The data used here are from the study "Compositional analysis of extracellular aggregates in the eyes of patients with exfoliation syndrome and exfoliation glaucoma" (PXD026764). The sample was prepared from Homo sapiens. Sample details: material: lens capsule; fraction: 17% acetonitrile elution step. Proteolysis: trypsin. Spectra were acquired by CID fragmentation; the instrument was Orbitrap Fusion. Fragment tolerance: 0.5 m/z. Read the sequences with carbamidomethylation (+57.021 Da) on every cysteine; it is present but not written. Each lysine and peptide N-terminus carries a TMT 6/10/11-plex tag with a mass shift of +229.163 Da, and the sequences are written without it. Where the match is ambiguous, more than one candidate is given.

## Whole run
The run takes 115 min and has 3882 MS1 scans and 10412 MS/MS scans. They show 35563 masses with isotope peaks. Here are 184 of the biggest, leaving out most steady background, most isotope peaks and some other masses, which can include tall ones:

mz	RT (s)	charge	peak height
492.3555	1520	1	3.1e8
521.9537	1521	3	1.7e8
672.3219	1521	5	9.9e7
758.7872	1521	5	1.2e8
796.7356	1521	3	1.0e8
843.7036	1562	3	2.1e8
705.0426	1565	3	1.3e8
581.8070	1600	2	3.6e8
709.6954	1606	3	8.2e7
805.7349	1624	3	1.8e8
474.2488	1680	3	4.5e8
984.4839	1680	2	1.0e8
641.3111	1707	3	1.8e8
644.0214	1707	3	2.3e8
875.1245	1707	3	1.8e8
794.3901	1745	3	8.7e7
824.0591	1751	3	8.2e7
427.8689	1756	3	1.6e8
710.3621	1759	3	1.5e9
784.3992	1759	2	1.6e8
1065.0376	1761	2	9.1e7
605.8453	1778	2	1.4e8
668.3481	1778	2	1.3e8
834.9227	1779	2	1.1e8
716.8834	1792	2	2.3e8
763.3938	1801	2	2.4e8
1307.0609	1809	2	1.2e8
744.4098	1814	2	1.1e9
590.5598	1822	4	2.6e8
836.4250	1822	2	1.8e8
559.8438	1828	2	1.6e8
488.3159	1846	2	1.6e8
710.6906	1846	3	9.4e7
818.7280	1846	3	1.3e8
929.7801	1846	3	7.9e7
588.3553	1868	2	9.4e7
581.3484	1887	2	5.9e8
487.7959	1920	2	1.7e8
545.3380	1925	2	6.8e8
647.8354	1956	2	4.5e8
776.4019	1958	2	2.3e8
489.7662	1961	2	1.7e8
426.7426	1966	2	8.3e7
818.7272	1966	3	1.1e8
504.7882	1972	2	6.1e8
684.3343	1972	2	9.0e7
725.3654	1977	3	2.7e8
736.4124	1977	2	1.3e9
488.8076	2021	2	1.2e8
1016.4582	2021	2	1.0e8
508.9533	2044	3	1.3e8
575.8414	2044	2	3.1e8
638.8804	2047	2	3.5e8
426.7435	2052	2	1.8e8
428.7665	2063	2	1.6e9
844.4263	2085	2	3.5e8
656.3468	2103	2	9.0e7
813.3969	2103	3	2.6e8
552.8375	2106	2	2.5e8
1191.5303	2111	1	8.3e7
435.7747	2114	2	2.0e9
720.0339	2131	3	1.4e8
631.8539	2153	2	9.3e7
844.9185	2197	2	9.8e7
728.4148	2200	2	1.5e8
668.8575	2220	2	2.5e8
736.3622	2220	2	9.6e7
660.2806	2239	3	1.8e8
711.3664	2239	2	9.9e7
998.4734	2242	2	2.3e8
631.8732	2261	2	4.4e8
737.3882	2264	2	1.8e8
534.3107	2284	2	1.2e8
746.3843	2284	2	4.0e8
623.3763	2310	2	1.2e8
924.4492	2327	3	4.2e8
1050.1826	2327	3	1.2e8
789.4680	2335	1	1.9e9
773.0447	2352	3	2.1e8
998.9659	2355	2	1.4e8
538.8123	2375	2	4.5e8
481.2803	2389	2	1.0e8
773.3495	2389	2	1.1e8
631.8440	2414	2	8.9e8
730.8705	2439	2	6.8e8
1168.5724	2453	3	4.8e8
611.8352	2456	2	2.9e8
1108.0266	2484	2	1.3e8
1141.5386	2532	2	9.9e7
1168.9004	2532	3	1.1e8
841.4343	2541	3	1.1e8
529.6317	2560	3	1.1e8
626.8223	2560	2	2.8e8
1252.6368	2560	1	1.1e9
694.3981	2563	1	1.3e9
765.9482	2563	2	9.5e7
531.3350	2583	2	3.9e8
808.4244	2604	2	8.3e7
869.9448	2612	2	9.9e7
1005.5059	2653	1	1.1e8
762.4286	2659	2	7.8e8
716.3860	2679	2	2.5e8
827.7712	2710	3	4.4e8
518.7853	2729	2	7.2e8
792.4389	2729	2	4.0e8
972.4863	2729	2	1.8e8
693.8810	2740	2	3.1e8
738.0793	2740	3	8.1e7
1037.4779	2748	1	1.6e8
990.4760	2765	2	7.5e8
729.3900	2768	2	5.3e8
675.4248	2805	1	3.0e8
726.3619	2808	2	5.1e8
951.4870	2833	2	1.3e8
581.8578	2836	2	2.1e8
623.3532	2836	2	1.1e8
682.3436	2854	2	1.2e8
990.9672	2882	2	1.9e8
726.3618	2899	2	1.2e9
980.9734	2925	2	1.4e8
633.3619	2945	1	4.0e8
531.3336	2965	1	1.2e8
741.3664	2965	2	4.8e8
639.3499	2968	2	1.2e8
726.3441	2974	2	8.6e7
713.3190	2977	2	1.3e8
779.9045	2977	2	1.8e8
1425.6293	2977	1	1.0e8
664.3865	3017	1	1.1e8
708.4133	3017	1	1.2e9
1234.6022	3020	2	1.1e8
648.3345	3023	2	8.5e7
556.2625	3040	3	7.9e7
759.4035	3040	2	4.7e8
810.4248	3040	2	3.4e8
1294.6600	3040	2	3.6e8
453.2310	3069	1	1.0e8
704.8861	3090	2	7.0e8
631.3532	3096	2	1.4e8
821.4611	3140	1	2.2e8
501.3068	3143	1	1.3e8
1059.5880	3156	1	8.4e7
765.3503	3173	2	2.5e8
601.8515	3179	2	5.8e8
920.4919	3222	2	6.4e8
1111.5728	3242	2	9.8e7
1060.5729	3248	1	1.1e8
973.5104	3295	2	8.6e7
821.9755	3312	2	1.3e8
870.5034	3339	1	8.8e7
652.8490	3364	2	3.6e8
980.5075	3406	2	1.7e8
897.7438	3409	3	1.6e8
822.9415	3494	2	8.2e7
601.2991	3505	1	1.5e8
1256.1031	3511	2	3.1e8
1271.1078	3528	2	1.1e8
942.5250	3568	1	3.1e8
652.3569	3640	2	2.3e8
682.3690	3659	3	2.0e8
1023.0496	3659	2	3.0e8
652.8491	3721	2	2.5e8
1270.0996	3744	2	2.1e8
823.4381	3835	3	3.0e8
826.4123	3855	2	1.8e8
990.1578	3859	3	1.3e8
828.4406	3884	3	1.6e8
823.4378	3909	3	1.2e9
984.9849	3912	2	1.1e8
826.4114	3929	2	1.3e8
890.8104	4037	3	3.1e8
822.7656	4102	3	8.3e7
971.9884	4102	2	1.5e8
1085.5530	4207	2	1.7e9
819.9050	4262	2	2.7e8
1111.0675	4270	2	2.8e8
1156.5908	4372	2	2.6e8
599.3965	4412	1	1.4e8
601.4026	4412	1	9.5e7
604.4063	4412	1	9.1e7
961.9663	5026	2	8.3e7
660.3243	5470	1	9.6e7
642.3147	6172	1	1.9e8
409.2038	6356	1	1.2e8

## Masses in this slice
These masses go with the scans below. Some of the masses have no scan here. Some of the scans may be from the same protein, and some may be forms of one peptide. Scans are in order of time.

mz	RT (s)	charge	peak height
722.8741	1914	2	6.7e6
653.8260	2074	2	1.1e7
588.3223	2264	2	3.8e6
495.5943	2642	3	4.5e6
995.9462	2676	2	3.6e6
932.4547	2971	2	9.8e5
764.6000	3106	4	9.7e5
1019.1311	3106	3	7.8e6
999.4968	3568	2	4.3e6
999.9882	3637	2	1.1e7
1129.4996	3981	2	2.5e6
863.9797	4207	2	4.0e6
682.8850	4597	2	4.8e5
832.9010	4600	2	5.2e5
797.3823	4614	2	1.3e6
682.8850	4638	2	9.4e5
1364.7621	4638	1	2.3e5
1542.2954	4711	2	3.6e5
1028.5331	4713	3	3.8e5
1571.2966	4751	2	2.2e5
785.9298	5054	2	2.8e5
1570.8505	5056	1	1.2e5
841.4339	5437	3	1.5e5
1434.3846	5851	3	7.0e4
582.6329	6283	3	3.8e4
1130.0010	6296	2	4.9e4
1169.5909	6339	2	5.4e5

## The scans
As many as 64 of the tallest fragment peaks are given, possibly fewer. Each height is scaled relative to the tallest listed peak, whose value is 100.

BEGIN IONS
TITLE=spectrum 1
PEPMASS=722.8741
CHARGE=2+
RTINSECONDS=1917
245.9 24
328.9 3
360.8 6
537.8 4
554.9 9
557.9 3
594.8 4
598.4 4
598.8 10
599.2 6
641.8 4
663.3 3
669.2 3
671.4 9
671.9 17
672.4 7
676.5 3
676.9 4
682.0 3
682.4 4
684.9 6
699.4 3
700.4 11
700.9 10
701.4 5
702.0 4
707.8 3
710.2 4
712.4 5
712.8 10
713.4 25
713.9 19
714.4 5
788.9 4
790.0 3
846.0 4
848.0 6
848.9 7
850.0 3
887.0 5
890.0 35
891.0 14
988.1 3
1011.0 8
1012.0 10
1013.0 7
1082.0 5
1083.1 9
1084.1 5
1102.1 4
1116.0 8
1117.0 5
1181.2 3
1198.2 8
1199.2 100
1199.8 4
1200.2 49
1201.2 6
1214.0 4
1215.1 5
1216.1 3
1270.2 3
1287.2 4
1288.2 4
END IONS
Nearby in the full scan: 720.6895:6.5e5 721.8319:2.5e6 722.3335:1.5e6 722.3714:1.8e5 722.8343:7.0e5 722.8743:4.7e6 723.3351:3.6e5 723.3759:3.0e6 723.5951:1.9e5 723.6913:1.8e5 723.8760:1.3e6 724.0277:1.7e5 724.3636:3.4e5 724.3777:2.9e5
Explained peaks: 245.9 (y2); 360.8 (y3); 554.9 (y5); 887.0 (y8); 988.1 (y9); 1116.0 (y11); 328.9 (b1); 557.9 (b4); 890.0 (b7); 1199.2 (b10); 1270.2 (b11); 1181.2 (b10-H2O); 891.0 (b7 13C); 1117.0 (y11 13C)
Match: VGATCATPPN[+0.9840]AR 95%

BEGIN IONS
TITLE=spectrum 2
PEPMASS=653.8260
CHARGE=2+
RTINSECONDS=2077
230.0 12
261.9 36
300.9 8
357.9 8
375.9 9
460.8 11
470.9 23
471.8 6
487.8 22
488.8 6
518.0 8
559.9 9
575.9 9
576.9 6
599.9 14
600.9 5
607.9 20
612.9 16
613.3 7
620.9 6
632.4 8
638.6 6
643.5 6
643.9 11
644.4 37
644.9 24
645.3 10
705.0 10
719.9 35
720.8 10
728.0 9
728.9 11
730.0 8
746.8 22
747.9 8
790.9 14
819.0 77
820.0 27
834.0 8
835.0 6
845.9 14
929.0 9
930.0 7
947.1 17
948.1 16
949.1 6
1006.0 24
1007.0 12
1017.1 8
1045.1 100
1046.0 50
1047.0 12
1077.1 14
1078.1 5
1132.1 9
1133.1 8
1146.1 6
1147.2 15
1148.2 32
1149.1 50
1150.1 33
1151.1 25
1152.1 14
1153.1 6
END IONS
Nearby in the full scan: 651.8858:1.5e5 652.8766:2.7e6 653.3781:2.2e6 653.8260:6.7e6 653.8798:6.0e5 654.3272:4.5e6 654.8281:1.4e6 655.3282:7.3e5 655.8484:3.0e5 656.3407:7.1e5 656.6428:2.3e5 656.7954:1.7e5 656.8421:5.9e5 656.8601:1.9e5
Explained peaks: 261.9 (y2); 487.8 (y4); 845.9 (y7); 1006.0 (y8); 300.9 (b1); 460.8 (b2); 559.9 (b3); 719.9 (b4); 819.0 (b5); 1045.1 (b7); 1132.1 (b8); 470.9 (y4-NH3); 728.9 (y6-H2O); 644.4 (precursor-H2O^2); 471.8 (y4-NH3 13C); 488.8 (y4 13C); 720.8 (b4 13C); 820.0 (b5 13C); 1007.0 (y8 13C); 1046.0 (b7 13C); 1133.1 (b8 13C)
Match: ACVCVPESR 95%

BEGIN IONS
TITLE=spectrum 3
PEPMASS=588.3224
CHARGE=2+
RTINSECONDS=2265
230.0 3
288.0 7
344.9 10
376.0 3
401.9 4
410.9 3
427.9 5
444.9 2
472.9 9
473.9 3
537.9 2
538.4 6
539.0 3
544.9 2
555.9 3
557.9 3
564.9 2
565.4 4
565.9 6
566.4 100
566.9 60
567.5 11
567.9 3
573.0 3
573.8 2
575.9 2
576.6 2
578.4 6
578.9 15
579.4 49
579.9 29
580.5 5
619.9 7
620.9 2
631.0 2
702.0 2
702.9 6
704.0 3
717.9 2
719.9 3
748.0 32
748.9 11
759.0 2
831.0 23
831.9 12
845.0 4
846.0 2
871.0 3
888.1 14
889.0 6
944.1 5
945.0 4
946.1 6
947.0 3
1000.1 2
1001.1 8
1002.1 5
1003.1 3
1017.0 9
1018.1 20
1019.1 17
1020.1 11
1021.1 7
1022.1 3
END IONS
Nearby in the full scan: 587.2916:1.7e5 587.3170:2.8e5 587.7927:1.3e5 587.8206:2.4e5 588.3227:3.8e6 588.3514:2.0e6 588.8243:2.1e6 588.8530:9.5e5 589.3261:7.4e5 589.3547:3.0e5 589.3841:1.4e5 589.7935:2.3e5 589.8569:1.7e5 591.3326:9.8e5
Explained peaks: 427.9 (y4); 555.9 (y5); 702.9 (y6); 831.0 (y8); 344.9 (b1); 401.9 (b2); 472.9 (b3); 619.9 (b4); 748.0 (b5); 845.0 (b6); 944.1 (b7); 1001.1 (b8); 410.9 (y4-NH3); 539.0 (y5-NH3); 444.9 (a3); 579.4 (precursor-H2O^2); 579.9 (precursor-NH3^2); 473.9 (b3 13C); 620.9 (b4 13C); 704.0 (y6 13C); 748.9 (b5 13C); 831.9 (y8 13C); 846.0 (b6 13C); 1002.1 (b8 13C)
Match: DGAFQPVGR 99%

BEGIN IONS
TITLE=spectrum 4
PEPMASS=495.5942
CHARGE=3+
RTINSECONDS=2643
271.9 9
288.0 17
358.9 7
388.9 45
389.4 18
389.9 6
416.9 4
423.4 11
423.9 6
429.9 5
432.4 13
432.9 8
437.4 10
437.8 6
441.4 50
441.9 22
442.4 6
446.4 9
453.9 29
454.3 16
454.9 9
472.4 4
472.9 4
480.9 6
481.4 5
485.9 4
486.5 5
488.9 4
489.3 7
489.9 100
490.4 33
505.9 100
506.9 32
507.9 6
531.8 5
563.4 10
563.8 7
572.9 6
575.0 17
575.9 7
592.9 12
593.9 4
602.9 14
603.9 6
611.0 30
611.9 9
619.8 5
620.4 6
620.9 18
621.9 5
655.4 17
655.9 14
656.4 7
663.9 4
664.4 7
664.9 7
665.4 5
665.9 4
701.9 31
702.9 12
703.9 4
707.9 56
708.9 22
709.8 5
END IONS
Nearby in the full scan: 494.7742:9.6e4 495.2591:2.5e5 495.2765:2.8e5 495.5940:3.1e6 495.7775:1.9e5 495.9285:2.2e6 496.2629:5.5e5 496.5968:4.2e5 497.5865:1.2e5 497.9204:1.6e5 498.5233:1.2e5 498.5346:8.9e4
Explained peaks: 505.9 (y4); 620.9 (y5); 388.9 (y6^2); 446.4 (y7^2); 429.9 (b2); 592.9 (b3); 707.9 (b4); 432.4 (b5^2); 490.4 (b6^2); 655.4 (b9^2); 575.0 (b3-H2O); 563.4 (y9^2 or b7^2); 506.9 (y4 13C); 575.9 (b3-H2O 13C); 593.9 (b3 13C); 621.9 (y5 13C); 708.9 (b4 13C)
Match: EAYDRDFLAR 99%

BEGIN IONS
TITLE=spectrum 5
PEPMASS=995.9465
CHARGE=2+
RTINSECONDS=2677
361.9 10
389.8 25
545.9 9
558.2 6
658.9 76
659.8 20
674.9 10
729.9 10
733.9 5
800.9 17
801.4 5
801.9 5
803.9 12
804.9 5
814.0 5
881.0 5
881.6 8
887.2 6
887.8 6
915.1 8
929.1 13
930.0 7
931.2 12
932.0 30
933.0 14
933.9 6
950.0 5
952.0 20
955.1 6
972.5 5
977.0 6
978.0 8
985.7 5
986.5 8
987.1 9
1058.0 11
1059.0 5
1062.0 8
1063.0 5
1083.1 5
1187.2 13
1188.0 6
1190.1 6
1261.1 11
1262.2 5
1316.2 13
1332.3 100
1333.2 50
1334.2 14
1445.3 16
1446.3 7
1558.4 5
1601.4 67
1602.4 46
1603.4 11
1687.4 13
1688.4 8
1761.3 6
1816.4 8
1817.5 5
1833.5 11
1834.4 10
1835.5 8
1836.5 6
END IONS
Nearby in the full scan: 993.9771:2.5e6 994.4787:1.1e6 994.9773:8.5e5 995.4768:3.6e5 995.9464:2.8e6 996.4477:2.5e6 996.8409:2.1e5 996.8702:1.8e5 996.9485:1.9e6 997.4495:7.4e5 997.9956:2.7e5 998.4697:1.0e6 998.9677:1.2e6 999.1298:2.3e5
Explained peaks: 545.9 (y4); 674.9 (y5); 803.9 (y6); 1062.0 (y8); 1190.1 (y9); 1261.1 (y10); 1332.3 (y11); 1601.4 (y14); 389.8 (b1); 658.9 (b4); 729.9 (b5); 929.1 (b7); 1058.0 (b8); 1187.2 (b9); 1316.2 (b10); 1445.3 (b11); 1558.4 (b12); 1687.4 (b13); 1816.4 (b14); 915.1 (y7-H2O); 361.9 (a1); 800.9 (b6 or y14^2); 659.8 (b4 13C); 804.9 (y6 13C); 930.0 (b7 13C); 1059.0 (b8 13C); 1063.0 (y8 13C); 1188.0 (b9 13C); 1262.2 (y10 13C); 1333.2 (y11 13C); 1446.3 (b11 13C); 1602.4 (y14 13C); 1688.4 (b13 13C); 1817.5 (b14 13C)
Match: CPGDAAQEEEELEER 99%

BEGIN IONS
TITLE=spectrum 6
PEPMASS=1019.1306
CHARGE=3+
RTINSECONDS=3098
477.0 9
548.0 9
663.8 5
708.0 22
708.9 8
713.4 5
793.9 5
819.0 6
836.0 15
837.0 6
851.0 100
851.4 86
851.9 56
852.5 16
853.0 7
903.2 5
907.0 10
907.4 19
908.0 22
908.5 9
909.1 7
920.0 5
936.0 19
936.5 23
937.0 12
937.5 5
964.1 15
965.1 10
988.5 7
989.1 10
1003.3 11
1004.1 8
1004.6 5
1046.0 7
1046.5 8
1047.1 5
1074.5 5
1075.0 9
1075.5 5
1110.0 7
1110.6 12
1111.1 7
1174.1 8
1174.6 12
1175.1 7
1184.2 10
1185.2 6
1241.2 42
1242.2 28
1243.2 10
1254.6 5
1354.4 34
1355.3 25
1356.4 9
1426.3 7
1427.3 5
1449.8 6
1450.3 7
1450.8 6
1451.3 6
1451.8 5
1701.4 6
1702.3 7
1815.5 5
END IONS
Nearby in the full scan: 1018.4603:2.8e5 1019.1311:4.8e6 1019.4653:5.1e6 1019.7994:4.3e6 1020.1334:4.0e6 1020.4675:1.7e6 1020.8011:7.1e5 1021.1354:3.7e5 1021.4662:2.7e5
Explained peaks: 477.0 (y2); 548.0 (y3); 708.0 (y4); 836.0 (y5); 907.0 (y6); 964.1 (y7); 1184.2 (y9); 1241.2 (y10); 1354.4 (y11); 920.0 (b5); 663.8 (b8^2); 1426.3 (b9); 713.4 (b9^2); 1701.4 (b11); 851.0 (b11^2); 908.0 (b12^2); 936.5 (b13^2); 1046.0 (b15^2); 1075.0 (b16^2); 1110.6 (b17^2); 1174.6 (b18^2); 819.0 (y5-NH3); 1004.1 (y8-NH3); 903.2 (b5-NH3); 708.9 (y4 13C); 837.0 (y5 13C); 965.1 (y7 13C); 1185.2 (y9 13C); 1242.2 (y10 13C); 1355.3 (y11 13C); 1427.3 (b9 13C); 1702.3 (b11 13C)
Match: FREEECSCVCDIGYGGAQCATK 99%

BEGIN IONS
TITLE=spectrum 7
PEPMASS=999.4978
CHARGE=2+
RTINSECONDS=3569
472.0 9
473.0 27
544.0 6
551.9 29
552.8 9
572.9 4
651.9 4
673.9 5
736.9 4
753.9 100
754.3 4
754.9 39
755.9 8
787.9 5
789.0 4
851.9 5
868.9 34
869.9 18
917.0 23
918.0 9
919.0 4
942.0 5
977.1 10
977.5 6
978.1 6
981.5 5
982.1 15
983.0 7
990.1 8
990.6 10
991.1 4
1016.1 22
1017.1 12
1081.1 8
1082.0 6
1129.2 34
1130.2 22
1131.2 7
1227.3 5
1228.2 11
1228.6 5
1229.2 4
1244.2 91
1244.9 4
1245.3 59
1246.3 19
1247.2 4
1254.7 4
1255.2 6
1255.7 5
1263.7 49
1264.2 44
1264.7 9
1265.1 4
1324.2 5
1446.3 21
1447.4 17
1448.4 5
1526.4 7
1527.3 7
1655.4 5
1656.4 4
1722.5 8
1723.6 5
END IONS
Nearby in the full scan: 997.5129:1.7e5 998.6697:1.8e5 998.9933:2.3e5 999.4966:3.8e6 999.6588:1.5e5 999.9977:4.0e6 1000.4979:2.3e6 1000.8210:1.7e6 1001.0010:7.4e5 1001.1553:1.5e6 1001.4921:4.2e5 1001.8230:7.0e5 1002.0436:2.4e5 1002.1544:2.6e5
Explained peaks: 551.9 (y4); 753.9 (y6); 868.9 (y7); 982.1 (y8); 1081.1 (y9); 1324.2 (y11); 1526.4 (y13); 1655.4 (y14); 472.0 (b2); 572.9 (b3); 673.9 (b4); 917.0 (b6); 1016.1 (b7); 1129.2 (b8); 1244.2 (b9); 1446.3 (b11); 1722.5 (b13); 736.9 (y6-NH3); 851.9 (y7-NH3); 1227.3 (b9-NH3); 552.8 (y4 13C); 869.9 (y7 13C); 918.0 (b6 13C); 983.0 (y8 13C); 1017.1 (b7 13C); 1082.0 (y9 13C); 1130.2 (b8 13C); 1447.4 (b11 13C); 1527.3 (y13 13C); 1656.4 (y14 13C); 1723.6 (b13 13C)
Match: LETTNEVIDSDFETR 99%

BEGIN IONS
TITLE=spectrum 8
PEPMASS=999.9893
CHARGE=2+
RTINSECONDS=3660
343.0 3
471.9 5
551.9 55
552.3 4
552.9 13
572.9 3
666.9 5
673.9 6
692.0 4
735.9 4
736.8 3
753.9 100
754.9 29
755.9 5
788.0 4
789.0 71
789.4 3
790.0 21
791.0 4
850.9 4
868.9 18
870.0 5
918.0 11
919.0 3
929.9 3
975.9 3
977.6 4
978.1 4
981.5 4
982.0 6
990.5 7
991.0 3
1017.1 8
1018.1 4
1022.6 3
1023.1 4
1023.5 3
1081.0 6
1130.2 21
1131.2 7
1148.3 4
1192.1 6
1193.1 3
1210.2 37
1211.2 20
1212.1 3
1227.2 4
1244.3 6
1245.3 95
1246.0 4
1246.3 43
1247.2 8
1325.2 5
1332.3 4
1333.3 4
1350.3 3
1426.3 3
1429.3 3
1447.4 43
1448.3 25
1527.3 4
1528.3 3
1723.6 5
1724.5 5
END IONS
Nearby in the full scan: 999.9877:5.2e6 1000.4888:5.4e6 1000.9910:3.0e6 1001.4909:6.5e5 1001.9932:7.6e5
Relative to scan 7, this peptide measures about 0.98 Da heavier. Recurring here: scan 7's b2, b3, b4, y4, y6, y7 and y8.
Explained peaks: 551.9 (y4); 666.9 (y5); 753.9 (y6); 868.9 (y7); 982.0 (y8); 1210.2 (y10); 1325.2 (y11); 1426.3 (y12); 1527.3 (y13); 343.0 (b1); 471.9 (b2); 572.9 (b3); 673.9 (b4); 789.0 (b5); 1017.1 (b7); 1130.2 (b8); 1245.3 (b9); 1332.3 (b10); 1447.4 (b11); 1723.6 (b13); 735.9 (y6-H2O); 850.9 (y7-H2O); 1192.1 (y10-H2O); 1227.2 (b9-H2O); 1429.3 (b11-H2O); 754.9 (y6 13C); 870.0 (y7 13C); 1018.1 (b7 13C); 1131.2 (b8 13C); 1211.2 (y10 13C); 1333.3 (b10 13C); 1448.3 (b11 13C); 1528.3 (y13 13C); 1724.5 (b13 13C)
Match: LETTN[+0.9840]EVIDSDFETR 98%

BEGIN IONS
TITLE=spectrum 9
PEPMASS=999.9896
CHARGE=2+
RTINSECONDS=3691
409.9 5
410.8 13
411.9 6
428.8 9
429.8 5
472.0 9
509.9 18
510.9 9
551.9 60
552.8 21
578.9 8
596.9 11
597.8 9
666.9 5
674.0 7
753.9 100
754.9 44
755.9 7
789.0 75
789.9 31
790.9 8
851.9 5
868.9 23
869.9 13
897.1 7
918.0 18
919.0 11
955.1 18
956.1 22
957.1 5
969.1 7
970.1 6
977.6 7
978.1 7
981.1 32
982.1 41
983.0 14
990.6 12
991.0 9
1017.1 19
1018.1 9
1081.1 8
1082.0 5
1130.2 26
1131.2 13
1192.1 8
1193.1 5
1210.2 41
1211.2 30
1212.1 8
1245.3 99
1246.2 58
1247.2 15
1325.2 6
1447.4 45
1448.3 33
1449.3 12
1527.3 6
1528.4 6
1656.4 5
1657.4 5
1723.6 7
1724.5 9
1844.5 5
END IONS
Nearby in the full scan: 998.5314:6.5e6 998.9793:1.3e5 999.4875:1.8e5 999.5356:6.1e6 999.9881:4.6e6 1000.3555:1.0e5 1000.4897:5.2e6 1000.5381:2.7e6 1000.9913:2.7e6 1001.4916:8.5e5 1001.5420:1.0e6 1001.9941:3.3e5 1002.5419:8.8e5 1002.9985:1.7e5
Same precursor as scan 8. The peaks in common include scan 8's y4, y5, y6, y7, y8, y10, y11 and y13.
Explained peaks: 551.9 (y4); 666.9 (y5); 753.9 (y6); 868.9 (y7); 982.1 (y8); 1081.1 (y9); 1210.2 (y10); 1325.2 (y11); 1527.3 (y13); 1656.4 (y14); 472.0 (b2); 674.0 (b4); 789.0 (b5); 918.0 (b6); 1017.1 (b7); 1130.2 (b8); 1245.3 (b9); 1447.4 (b11); 1723.6 (b13); 851.9 (y7-NH3); 1192.1 (y10-H2O); 990.6 (precursor-H2O^2); 552.8 (y4 13C); 754.9 (y6 13C); 789.9 (b5 13C); 869.9 (y7 13C); 919.0 (b6 13C); 983.0 (y8 13C); 1018.1 (b7 13C); 1082.0 (y9 13C); 1131.2 (b8 13C); 1211.2 (y10 13C); 1246.2 (b9 13C); 1448.3 (b11 13C); 1528.4 (y13 13C); 1657.4 (y14 13C); 1724.5 (b13 13C)
Match: LETTN[+0.9840]EVIDSDFETR 99%

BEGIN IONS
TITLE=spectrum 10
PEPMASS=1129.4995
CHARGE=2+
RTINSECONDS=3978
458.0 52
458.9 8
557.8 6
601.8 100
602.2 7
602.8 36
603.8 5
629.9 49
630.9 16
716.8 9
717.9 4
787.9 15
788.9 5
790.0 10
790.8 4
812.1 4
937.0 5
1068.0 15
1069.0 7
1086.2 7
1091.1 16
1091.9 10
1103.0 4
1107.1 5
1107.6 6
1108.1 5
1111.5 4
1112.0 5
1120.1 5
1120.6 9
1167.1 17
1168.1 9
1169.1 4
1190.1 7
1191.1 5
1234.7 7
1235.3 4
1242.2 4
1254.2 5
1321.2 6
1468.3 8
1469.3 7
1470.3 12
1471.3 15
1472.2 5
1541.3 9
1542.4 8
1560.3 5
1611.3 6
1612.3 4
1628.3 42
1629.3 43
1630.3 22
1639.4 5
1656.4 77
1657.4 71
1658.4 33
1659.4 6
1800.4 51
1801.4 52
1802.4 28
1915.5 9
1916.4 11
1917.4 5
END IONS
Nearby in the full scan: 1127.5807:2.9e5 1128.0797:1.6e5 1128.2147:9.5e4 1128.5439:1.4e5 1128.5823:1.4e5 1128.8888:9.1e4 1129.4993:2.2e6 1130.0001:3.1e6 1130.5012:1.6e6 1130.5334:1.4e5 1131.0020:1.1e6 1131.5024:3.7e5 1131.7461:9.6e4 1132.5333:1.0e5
Explained peaks: 601.8 (y4); 716.8 (y5); 787.9 (y6); 1091.1 (y9); 1190.1 (y10); 1321.2 (y11); 1468.3 (y12); 1628.3 (y13); 1800.4 (y15); 1915.5 (y16); 458.0 (b2); 629.9 (b4); 790.0 (b5); 937.0 (b6); 1068.0 (b7); 1167.1 (b8); 1254.2 (b9); 1470.3 (b11); 1541.3 (b12); 1656.4 (b13); 1611.3 (y13-NH3); 1639.4 (b13-NH3); 1120.1 (precursor-H2O^2); 458.9 (b2 13C); 630.9 (b4 13C); 717.9 (y5 13C); 788.9 (y6 13C); 790.8 (b5 13C); 1069.0 (b7 13C); 1091.9 (y9 13C); 1168.1 (b8 13C); 1191.1 (y10 13C); 1469.3 (y12 13C); 1542.4 (b12 13C); 1612.3 (y13-NH3 13C); 1629.3 (y13 13C); 1657.4 (b13 13C); 1801.4 (y15 13C); 1916.4 (y16 13C)
Match: IDGDCFMVSSEADTYYR 98%

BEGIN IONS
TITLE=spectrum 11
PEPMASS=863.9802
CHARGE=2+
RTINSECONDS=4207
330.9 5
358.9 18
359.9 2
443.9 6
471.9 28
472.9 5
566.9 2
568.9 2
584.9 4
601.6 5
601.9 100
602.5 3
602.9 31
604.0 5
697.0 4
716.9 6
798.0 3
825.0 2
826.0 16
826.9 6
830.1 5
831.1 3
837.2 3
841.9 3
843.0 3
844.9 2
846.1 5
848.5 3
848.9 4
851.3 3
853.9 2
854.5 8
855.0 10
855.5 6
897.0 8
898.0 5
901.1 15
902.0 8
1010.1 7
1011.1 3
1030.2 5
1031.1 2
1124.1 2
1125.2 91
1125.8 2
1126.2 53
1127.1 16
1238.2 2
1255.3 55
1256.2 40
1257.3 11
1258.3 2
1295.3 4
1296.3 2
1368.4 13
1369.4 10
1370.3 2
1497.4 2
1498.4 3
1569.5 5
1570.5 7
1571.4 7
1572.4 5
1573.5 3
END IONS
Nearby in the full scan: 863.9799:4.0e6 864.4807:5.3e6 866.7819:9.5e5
Explained peaks: 601.9 (y6); 716.9 (y7); 830.1 (y8); 901.1 (y9); 1030.2 (y10); 1255.3 (y12); 1368.4 (y13); 358.9 (b1); 471.9 (b2); 568.9 (b3); 697.0 (b4); 826.0 (b5); 897.0 (b6); 1010.1 (b7); 1125.2 (b8); 1295.3 (b10); 1238.2 (y12-NH3); 330.9 (a1); 443.9 (a2); 359.9 (b1 13C); 472.9 (b2 13C); 826.9 (b5 13C); 831.1 (y8 13C); 898.0 (b6 13C); 902.0 (y9 13C); 1011.1 (b7 13C); 1031.1 (y10 13C); 1256.2 (y12 13C); 1296.3 (b10 13C); 1369.4 (y13 13C)
Match: ELPQEALDGLGSLR 99%

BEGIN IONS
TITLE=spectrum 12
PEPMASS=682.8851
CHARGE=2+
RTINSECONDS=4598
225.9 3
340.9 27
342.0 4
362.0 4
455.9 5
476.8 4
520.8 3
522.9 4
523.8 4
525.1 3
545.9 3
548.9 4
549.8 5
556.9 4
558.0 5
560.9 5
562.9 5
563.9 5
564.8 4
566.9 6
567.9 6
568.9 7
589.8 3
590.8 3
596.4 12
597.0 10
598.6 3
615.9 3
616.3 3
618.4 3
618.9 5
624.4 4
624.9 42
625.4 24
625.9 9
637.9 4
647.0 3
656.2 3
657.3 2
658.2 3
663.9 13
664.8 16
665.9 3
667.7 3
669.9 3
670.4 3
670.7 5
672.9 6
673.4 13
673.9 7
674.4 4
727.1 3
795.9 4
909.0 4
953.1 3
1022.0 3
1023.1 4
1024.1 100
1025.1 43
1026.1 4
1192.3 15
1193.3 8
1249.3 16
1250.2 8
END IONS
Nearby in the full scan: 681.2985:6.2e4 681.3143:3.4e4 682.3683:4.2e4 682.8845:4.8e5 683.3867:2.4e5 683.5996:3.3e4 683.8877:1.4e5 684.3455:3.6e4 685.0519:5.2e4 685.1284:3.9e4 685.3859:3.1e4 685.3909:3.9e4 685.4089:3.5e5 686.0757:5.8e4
Explained peaks: 340.9 (y4); 795.9 (y9); 909.0 (y10); 455.9 (b2); 953.1 (b7); 1024.1 (b8); 1192.3 (b10); 1249.3 (b11); 624.9 (y7-NH3); 673.4 (precursor-H2O^2); 1025.1 (b8 13C); 1193.3 (b10 13C); 1250.2 (b11 13C)
Match: LLLGPN[+0.9840]DAPAGP 90%

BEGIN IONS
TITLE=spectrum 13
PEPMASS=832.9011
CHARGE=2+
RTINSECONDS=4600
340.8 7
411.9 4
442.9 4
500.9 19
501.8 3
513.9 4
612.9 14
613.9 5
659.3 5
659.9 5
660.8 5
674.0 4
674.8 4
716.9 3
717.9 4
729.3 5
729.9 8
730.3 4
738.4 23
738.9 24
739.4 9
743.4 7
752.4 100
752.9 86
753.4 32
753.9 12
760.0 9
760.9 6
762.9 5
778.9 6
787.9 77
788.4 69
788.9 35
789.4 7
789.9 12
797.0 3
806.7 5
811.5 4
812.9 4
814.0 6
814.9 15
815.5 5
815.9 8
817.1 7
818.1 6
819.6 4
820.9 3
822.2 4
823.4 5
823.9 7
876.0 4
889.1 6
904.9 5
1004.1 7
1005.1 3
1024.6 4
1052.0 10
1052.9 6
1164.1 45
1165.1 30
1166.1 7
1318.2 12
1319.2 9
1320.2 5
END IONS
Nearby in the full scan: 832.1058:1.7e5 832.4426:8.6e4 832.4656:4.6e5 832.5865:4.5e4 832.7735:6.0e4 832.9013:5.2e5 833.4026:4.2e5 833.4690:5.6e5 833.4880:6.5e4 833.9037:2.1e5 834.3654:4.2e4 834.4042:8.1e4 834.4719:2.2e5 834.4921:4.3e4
Explained peaks: 500.9 (y5); 904.9 (y8); 1052.0 (y9); 442.9 (b3); 513.9 (b4); 612.9 (b5); 760.0 (b6); 889.1 (b7); 1004.1 (b8); 1164.1 (b9); 1318.2 (b11); 501.8 (y5 13C); 613.9 (b5 13C); 1005.1 (b8 13C); 1052.9 (y9 13C); 1165.1 (b9 13C); 1319.2 (b11 13C)
Match: AAAAVFEDCPGWAA 80%; else none of these 20%

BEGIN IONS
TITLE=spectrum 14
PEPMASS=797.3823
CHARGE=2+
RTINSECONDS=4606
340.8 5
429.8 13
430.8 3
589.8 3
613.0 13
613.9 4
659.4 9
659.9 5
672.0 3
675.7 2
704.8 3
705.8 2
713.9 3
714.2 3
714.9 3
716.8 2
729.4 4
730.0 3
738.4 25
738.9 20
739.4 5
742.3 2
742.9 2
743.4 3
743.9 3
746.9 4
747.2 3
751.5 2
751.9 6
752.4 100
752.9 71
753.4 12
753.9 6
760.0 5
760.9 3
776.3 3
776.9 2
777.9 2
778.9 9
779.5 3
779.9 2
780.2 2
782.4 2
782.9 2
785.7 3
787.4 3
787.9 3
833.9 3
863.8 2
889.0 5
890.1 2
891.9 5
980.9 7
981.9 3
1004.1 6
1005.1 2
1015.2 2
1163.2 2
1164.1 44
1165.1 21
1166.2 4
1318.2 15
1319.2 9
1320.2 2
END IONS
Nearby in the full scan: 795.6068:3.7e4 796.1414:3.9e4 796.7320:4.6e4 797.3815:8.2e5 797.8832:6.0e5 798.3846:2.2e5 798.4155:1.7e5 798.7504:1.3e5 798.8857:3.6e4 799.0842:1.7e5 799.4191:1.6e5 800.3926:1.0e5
Explained peaks: 429.8 (y4); 589.8 (y5); 704.8 (y6); 833.9 (y7); 980.9 (y8); 613.0 (b5); 760.0 (b6); 889.0 (b7); 1004.1 (b8); 1164.1 (b9); 1318.2 (b11); 430.8 (y4 13C); 613.9 (b5 13C); 890.1 (b7 13C); 981.9 (y8 13C); 1005.1 (b8 13C); 1165.1 (b9 13C); 1319.2 (b11 13C)
Match: AAAAVFEDCPGWA 99%

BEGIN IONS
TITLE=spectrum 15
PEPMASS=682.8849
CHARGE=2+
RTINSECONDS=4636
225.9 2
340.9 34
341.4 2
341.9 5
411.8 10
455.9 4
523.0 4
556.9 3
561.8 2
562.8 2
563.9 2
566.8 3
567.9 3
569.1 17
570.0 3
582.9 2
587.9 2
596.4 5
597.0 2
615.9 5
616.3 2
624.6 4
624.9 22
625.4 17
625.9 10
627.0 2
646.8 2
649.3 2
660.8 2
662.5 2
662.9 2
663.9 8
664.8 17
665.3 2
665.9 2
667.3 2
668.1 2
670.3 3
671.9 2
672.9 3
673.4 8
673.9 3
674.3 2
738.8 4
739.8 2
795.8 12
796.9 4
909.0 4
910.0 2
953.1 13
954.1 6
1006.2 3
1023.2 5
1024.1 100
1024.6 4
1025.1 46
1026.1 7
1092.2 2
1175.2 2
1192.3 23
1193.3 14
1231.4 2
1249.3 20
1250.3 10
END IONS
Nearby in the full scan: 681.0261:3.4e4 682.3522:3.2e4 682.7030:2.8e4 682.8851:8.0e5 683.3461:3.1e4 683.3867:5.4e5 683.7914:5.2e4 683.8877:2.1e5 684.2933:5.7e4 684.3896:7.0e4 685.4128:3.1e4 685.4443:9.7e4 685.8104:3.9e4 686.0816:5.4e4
Same precursor as scan 12. Shared peaks include scan 12's b2, b7, b8, b10, b11, y4 and y10.
Explained peaks: 340.9 (y4); 411.8 (y5); 738.8 (y8); 909.0 (y10); 455.9 (b2); 569.1 (b3); 953.1 (b7); 1024.1 (b8); 1192.3 (b10); 1249.3 (b11); 624.9 (y7-NH3); 1006.2 (b8-H2O); 1231.4 (b11-H2O); 673.4 (precursor-H2O^2); 570.0 (b3 13C); 739.8 (y8 13C); 910.0 (y10 13C); 954.1 (b7 13C); 1193.3 (b10 13C); 1250.3 (b11 13C)
Match: LLLGPN[+0.9840]DAPAGP 85%; else none of these 15%

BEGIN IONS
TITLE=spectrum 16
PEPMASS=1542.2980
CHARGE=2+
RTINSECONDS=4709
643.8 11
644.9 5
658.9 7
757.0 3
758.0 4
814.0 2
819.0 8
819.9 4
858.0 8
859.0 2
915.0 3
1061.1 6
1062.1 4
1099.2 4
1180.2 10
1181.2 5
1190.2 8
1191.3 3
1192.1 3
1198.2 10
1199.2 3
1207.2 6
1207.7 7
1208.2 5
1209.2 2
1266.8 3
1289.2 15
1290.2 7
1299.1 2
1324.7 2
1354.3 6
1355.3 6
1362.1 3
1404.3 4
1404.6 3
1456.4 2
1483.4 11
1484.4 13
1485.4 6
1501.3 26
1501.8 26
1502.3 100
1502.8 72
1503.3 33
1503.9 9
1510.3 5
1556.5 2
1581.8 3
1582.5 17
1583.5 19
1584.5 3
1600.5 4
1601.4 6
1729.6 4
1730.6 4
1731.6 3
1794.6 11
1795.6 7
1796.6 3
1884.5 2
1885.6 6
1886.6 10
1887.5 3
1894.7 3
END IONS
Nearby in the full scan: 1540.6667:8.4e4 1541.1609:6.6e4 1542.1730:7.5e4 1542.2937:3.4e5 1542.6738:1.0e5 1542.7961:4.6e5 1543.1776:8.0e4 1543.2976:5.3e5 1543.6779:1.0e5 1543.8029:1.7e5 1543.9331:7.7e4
Explained peaks: 658.9 (y4); 819.0 (y5); 1061.1 (y7); 1190.2 (y8); 1289.2 (y9); 1404.3 (y10); 1501.3 (y11); 1600.5 (y12); 1729.6 (y13); 1885.6 (y15); 643.8 (b4); 757.0 (b5); 858.0 (b6); 915.0 (b7); 1099.2 (b9); 1198.2 (b10); 1354.3 (b12); 1483.4 (b13); 1582.5 (b14); 1794.6 (b16); 1484.4 (y11-NH3); 1583.5 (y12-NH3); 1180.2 (b10-H2O); 644.9 (b4 13C); 819.9 (y5 13C); 859.0 (b6 13C); 1062.1 (y7 13C); 1181.2 (b10-H2O 13C); 1191.3 (y8 13C); 1199.2 (b10 13C); 1290.2 (y9 13C); 1355.3 (b12 13C); 1485.4 (y11-NH3 13C); 1584.5 (y12-NH3 13C); 1730.6 (y13 13C); 1795.6 (b16 13C)
Match: LEGDLTGPSVGVEVPDVELECPDAK 99%

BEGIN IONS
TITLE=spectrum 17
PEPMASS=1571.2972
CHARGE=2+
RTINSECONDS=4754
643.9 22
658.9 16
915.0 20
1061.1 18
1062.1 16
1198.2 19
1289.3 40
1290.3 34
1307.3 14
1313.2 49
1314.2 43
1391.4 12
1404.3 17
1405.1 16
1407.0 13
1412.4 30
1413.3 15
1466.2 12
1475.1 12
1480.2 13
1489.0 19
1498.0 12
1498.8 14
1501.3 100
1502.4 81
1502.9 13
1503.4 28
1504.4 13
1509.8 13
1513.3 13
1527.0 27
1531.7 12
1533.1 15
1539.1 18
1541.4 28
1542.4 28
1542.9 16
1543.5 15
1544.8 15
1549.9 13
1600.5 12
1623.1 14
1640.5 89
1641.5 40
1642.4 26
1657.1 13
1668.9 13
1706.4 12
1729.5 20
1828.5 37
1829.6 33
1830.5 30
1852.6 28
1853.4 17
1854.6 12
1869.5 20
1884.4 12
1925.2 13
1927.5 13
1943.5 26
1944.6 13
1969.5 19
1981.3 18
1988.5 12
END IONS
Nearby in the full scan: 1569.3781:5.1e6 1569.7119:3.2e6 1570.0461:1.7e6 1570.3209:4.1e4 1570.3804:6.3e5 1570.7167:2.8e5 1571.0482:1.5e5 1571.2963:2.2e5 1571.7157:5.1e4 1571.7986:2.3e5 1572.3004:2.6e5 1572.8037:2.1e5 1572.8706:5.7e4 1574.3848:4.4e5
Explained peaks: 658.9 (y4); 1061.1 (y7); 1289.3 (y9); 1404.3 (y10); 1501.3 (y11); 1600.5 (y12); 1729.5 (y13); 1828.5 (y14); 1943.5 (y15); 643.9 (b4); 1198.2 (b10); 1313.2 (b11); 1412.4 (b12); 1541.4 (b13); 1640.5 (b14); 1852.6 (b16); 915.0 (b7 or y14^2); 1290.3 (y9 13C); 1314.2 (b11 13C); 1413.3 (b12 13C); 1502.4 (y11 13C); 1542.4 (b13 13C); 1641.5 (b14 13C); 1829.6 (y14 13C); 1853.4 (b16 13C); 1944.6 (y15 13C)
Match: LEGDLTGPSVDVEVPDVELECPDAK 99%

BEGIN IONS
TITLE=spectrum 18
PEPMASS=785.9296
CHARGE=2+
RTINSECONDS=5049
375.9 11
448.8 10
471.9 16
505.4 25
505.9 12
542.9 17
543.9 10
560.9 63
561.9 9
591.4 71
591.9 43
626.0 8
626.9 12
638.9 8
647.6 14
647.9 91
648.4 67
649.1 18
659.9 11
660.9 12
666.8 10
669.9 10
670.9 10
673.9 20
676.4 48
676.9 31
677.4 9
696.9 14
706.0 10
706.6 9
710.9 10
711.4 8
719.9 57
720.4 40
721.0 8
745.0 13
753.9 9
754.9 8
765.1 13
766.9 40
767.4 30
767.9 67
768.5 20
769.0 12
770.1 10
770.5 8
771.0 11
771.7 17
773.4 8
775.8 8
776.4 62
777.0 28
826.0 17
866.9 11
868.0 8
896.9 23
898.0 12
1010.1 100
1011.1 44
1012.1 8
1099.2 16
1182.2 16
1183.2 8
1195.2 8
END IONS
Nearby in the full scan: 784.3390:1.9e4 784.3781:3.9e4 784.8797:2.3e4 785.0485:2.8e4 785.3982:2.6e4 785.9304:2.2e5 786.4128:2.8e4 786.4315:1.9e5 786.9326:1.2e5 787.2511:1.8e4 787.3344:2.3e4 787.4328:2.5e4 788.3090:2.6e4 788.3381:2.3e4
Against scan 11, the neutral mass is about 156.10 Da lighter. Shared peaks include scan 11's b2, b4, b5 and b7. Shifted by that mass: that scan's y7 to 560.9 (y6 here), y8 to 673.9 (y7 here), y9 to 745.0 (y8 here), y12 to 1099.2 (y11 here).
Explained peaks: 560.9 (y6); 673.9 (y7); 745.0 (y8); 1099.2 (y11); 471.9 (b2); 696.9 (b4); 826.0 (b5); 1010.1 (b7); 1182.2 (b9); 1195.2 (y12-NH3); 776.4 (precursor-H2O^2); 561.9 (y6 13C); 1011.1 (b7 13C); 1183.2 (b9 13C)
Match: ELPQEALDGLGSL 99%

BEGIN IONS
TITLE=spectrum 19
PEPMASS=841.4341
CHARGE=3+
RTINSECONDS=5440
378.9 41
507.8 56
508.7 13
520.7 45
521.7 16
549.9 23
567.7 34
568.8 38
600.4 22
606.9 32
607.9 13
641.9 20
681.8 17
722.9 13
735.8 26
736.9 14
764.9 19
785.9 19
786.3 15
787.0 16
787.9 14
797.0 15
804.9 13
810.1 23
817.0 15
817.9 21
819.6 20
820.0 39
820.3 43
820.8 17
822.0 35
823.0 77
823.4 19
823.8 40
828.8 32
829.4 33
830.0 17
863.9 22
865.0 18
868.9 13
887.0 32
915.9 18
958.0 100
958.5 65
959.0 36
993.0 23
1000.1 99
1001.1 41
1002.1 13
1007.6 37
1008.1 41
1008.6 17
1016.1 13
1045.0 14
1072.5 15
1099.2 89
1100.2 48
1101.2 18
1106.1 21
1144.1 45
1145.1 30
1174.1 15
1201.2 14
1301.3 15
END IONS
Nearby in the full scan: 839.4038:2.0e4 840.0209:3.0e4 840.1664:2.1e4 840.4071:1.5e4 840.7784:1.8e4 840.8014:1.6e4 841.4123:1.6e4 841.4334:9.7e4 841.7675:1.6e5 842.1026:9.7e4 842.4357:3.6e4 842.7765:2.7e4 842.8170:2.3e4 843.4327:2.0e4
Explained peaks: 378.9 (y3); 507.8 (y4); 606.9 (y5); 735.8 (y6); 863.9 (y7); 993.0 (y8); 1106.1 (y9); 868.9 (y15^2); 786.3 (b5); 887.0 (b6); 1000.1 (b7); 1099.2 (b8); 1301.3 (b10); 958.0 (b15^2); 1008.1 (b16^2); 1072.5 (b17^2); 1174.1 (b19^2); 508.7 (y4 13C); 607.9 (y5 13C); 736.9 (y6 13C); 1001.1 (b7 13C); 1100.2 (b8 13C)
Match: TLDNLTIVTTDLEQEVEGM[+15.9949]R 99%

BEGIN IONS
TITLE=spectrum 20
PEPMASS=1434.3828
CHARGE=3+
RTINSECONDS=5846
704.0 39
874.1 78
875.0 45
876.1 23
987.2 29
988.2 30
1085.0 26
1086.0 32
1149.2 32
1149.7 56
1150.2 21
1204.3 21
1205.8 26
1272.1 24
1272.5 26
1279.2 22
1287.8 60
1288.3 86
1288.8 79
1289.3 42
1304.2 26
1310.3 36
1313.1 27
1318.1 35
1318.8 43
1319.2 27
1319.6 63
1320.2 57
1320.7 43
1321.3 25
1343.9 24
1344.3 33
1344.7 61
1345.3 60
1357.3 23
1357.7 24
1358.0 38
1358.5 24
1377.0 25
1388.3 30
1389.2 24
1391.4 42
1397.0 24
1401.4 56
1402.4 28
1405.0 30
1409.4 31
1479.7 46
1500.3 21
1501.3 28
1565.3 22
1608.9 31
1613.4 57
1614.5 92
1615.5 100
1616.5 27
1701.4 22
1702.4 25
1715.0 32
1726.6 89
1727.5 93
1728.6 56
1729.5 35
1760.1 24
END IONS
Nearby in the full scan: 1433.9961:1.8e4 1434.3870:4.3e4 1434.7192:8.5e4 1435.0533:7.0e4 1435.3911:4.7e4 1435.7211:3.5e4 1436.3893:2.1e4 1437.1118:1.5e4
Explained peaks: 704.0 (y4); 874.1 (y6); 987.2 (y7); 1272.5 (y10); 1615.5 (y13); 1149.7 (y21^2); 1288.3 (y23^2); 1344.7 (y24^2); 1608.9 (y29^2); 1085.0 (b7); 1500.3 (b11); 1613.4 (b12); 1726.6 (b13); 1401.4 (y25^2 or b24^2); 875.0 (y6 13C); 1616.5 (y13 13C); 1727.5 (b13 13C)
Match: DSDM[+15.9949]DYIQTDAIINYGN[+0.9840]SGGPLVN[+0.9840]LDGEVIGINTLK 15%; else DSDM[+15.9949]DYIQTDAIIN[+0.9840]YGNSGGPLVN[+0.9840]LDGEVIGINTLK 15%; else DSDM[+15.9949]DYIQ[+0.9840]TDAIINYGNSGGPLVN[+0.9840]LDGEVIGINTLK 10%; else DSDM[+15.9949]DYIQTDAIIN[+0.9840]YGN[+0.9840]SGGPLVNLDGEVIGINTLK 5%; else none of these 55%
The peaks do not settle the modification site.

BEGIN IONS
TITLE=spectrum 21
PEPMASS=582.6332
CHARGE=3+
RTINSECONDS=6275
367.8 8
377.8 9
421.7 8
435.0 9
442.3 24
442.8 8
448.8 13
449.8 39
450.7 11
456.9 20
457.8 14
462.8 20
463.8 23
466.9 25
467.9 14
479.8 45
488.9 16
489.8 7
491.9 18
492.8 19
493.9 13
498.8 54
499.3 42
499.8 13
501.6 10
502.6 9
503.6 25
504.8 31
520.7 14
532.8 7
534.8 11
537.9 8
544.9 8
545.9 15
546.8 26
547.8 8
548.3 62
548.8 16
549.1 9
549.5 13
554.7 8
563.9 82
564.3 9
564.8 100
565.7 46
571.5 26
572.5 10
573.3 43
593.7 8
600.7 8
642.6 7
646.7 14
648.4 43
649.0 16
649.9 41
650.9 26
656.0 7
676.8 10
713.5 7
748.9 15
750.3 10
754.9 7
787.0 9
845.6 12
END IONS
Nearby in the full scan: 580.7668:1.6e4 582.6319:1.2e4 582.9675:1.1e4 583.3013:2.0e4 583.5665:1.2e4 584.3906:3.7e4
Explained peaks: 545.9 (y10^2); 442.8 (b5^2); 548.8 (b7^2); 649.0 (b9^2); 499.3 (a2 or b6^2)
Match: HCEVELVAEGAFR 80%; else none of these 20%

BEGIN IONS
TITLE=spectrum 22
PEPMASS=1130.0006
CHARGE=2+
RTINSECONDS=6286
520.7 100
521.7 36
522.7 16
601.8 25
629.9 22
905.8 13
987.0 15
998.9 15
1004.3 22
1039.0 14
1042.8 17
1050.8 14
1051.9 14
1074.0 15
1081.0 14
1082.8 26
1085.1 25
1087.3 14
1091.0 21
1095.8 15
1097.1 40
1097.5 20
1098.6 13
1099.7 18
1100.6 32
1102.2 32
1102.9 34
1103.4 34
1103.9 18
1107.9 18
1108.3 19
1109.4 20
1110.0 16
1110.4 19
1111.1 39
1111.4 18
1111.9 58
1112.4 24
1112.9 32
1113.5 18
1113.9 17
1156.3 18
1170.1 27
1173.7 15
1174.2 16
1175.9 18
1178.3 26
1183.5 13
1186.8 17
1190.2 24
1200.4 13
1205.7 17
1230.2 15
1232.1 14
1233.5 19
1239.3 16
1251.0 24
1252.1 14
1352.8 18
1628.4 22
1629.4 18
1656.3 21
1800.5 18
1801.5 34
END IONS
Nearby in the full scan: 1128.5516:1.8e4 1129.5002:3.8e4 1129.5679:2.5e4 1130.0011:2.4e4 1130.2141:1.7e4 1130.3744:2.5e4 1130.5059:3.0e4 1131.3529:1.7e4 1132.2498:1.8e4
Explained peaks: 601.8 (y4); 1004.3 (y8); 1091.0 (y9); 1190.2 (y10); 1628.4 (y13); 1800.5 (y15); 629.9 (b4); 1656.3 (b13); 987.0 (y8-NH3); 1074.0 (y9-NH3); 1629.4 (y13 13C)
Match: IDGDCFMVSSEADTYYR selected as M+1 30%; else none of these 70%

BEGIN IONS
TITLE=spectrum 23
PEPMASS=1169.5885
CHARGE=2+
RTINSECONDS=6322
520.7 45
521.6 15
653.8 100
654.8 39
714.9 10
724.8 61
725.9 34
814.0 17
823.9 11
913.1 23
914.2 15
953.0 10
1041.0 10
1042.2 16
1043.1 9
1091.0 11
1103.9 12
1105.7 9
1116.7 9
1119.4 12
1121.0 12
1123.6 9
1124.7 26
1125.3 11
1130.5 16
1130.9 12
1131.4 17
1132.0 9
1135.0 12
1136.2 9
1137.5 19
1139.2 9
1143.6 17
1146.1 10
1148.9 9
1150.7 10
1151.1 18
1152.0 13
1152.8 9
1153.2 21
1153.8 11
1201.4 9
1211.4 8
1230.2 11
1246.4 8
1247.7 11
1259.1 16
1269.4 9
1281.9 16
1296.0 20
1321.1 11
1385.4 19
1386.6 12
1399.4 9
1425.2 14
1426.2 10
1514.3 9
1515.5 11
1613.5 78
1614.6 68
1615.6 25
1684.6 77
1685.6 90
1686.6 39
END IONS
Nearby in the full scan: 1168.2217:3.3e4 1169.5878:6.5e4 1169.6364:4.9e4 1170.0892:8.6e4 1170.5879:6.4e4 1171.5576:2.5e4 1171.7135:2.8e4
Explained peaks: none
Match: no confident match

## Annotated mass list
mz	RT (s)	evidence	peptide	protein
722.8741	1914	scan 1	VGATCATPPN[+0.9840]AR	CHADL
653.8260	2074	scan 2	ACVCVPESR	CHADL
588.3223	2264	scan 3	DGAFQPVGR	CHADL
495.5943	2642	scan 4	EAYDRDFLAR	MGAT1
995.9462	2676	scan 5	CPGDAAQEEEELEER	CHADL
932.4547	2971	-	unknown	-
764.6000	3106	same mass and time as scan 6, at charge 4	FREEECSCVCDIGYGGAQCATK	CLEC18A (or a close relative)
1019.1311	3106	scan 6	FREEECSCVCDIGYGGAQCATK	CLEC18A (or a close relative)
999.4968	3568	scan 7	LETTNEVIDSDFETR	CLEC18A (or a close relative)
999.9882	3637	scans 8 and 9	LETTN[+0.9840]EVIDSDFETR	CLEC18A (or a close relative)
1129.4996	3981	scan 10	IDGDCFMVSSEADTYYR	CLEC18A (or a close relative)
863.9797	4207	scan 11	ELPQEALDGLGSLR	CHADL
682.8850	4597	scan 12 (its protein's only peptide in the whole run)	LLLGPN[+0.9840]DAPAGP	IL17D (rests on one peptide)
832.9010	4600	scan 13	AAAAVFEDCPGWAA (uncertain)	CHADL, if the peptide is right
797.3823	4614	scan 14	AAAAVFEDCPGWA	CHADL
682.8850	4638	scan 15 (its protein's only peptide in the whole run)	LLLGPN[+0.9840]DAPAGP	IL17D (rests on one peptide)
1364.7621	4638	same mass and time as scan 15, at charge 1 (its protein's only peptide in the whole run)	LLLGPN[+0.9840]DAPAGP	IL17D (rests on one peptide)
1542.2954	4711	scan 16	LEGDLTGPSVGVEVPDVELECPDAK	AHNAK
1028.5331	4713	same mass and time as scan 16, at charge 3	LEGDLTGPSVGVEVPDVELECPDAK	AHNAK
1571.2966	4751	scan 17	LEGDLTGPSVDVEVPDVELECPDAK	AHNAK
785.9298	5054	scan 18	ELPQEALDGLGSL	CHADL
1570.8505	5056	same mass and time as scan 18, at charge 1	ELPQEALDGLGSL	CHADL
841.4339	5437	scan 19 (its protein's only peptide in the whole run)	TLDNLTIVTTDLEQEVEGM[+15.9949]R	KRT23 (or a close relative), a contaminant (rests on one peptide)
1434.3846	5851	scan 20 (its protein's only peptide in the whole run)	DSDM[+15.9949]DYIQTDAIINYGN[+0.9840]SGGPLVN[+0.9840]LDGEVIGINTLK (only a guess)	HTRA3, if the peptide is right (rests on one peptide)
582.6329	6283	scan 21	HCEVELVAEGAFR (uncertain)	CHADL, if the peptide is right
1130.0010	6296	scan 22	IDGDCFMVSSEADTYYR selected as M+1 (only a guess)	CLEC18A (or a close relative), if the peptide is right
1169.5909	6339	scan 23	unknown	-

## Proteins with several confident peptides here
- Scans 1, 2, 3, 5, 11, 14 and 18: 7 peptides of Chondroadherin-like protein (CHADL, Q6NUI6). These scans cover residues 124-137, 357-371, 399-407, 610-618, 697-708 and 714-726 of its 762 residues. Scans 13 and 21 may belong here too.
- Scans 6, 7, 8, 9 and 10: 3 peptides of C-type lectin domain family 18 member A (CLEC18A, A5D8T8). These scans cover residues 273-294, 306-322 and 353-367 of its 446 residues. Each could also come from a close relative. Scan 22 may belong here too.
- Scans 16 and 17: 2 peptides of Neuroblast differentiation-associated protein AHNAK (AHNAK, Q09666). These scans cover residues 1880-1904 and 2142-2166 of its 5890 residues.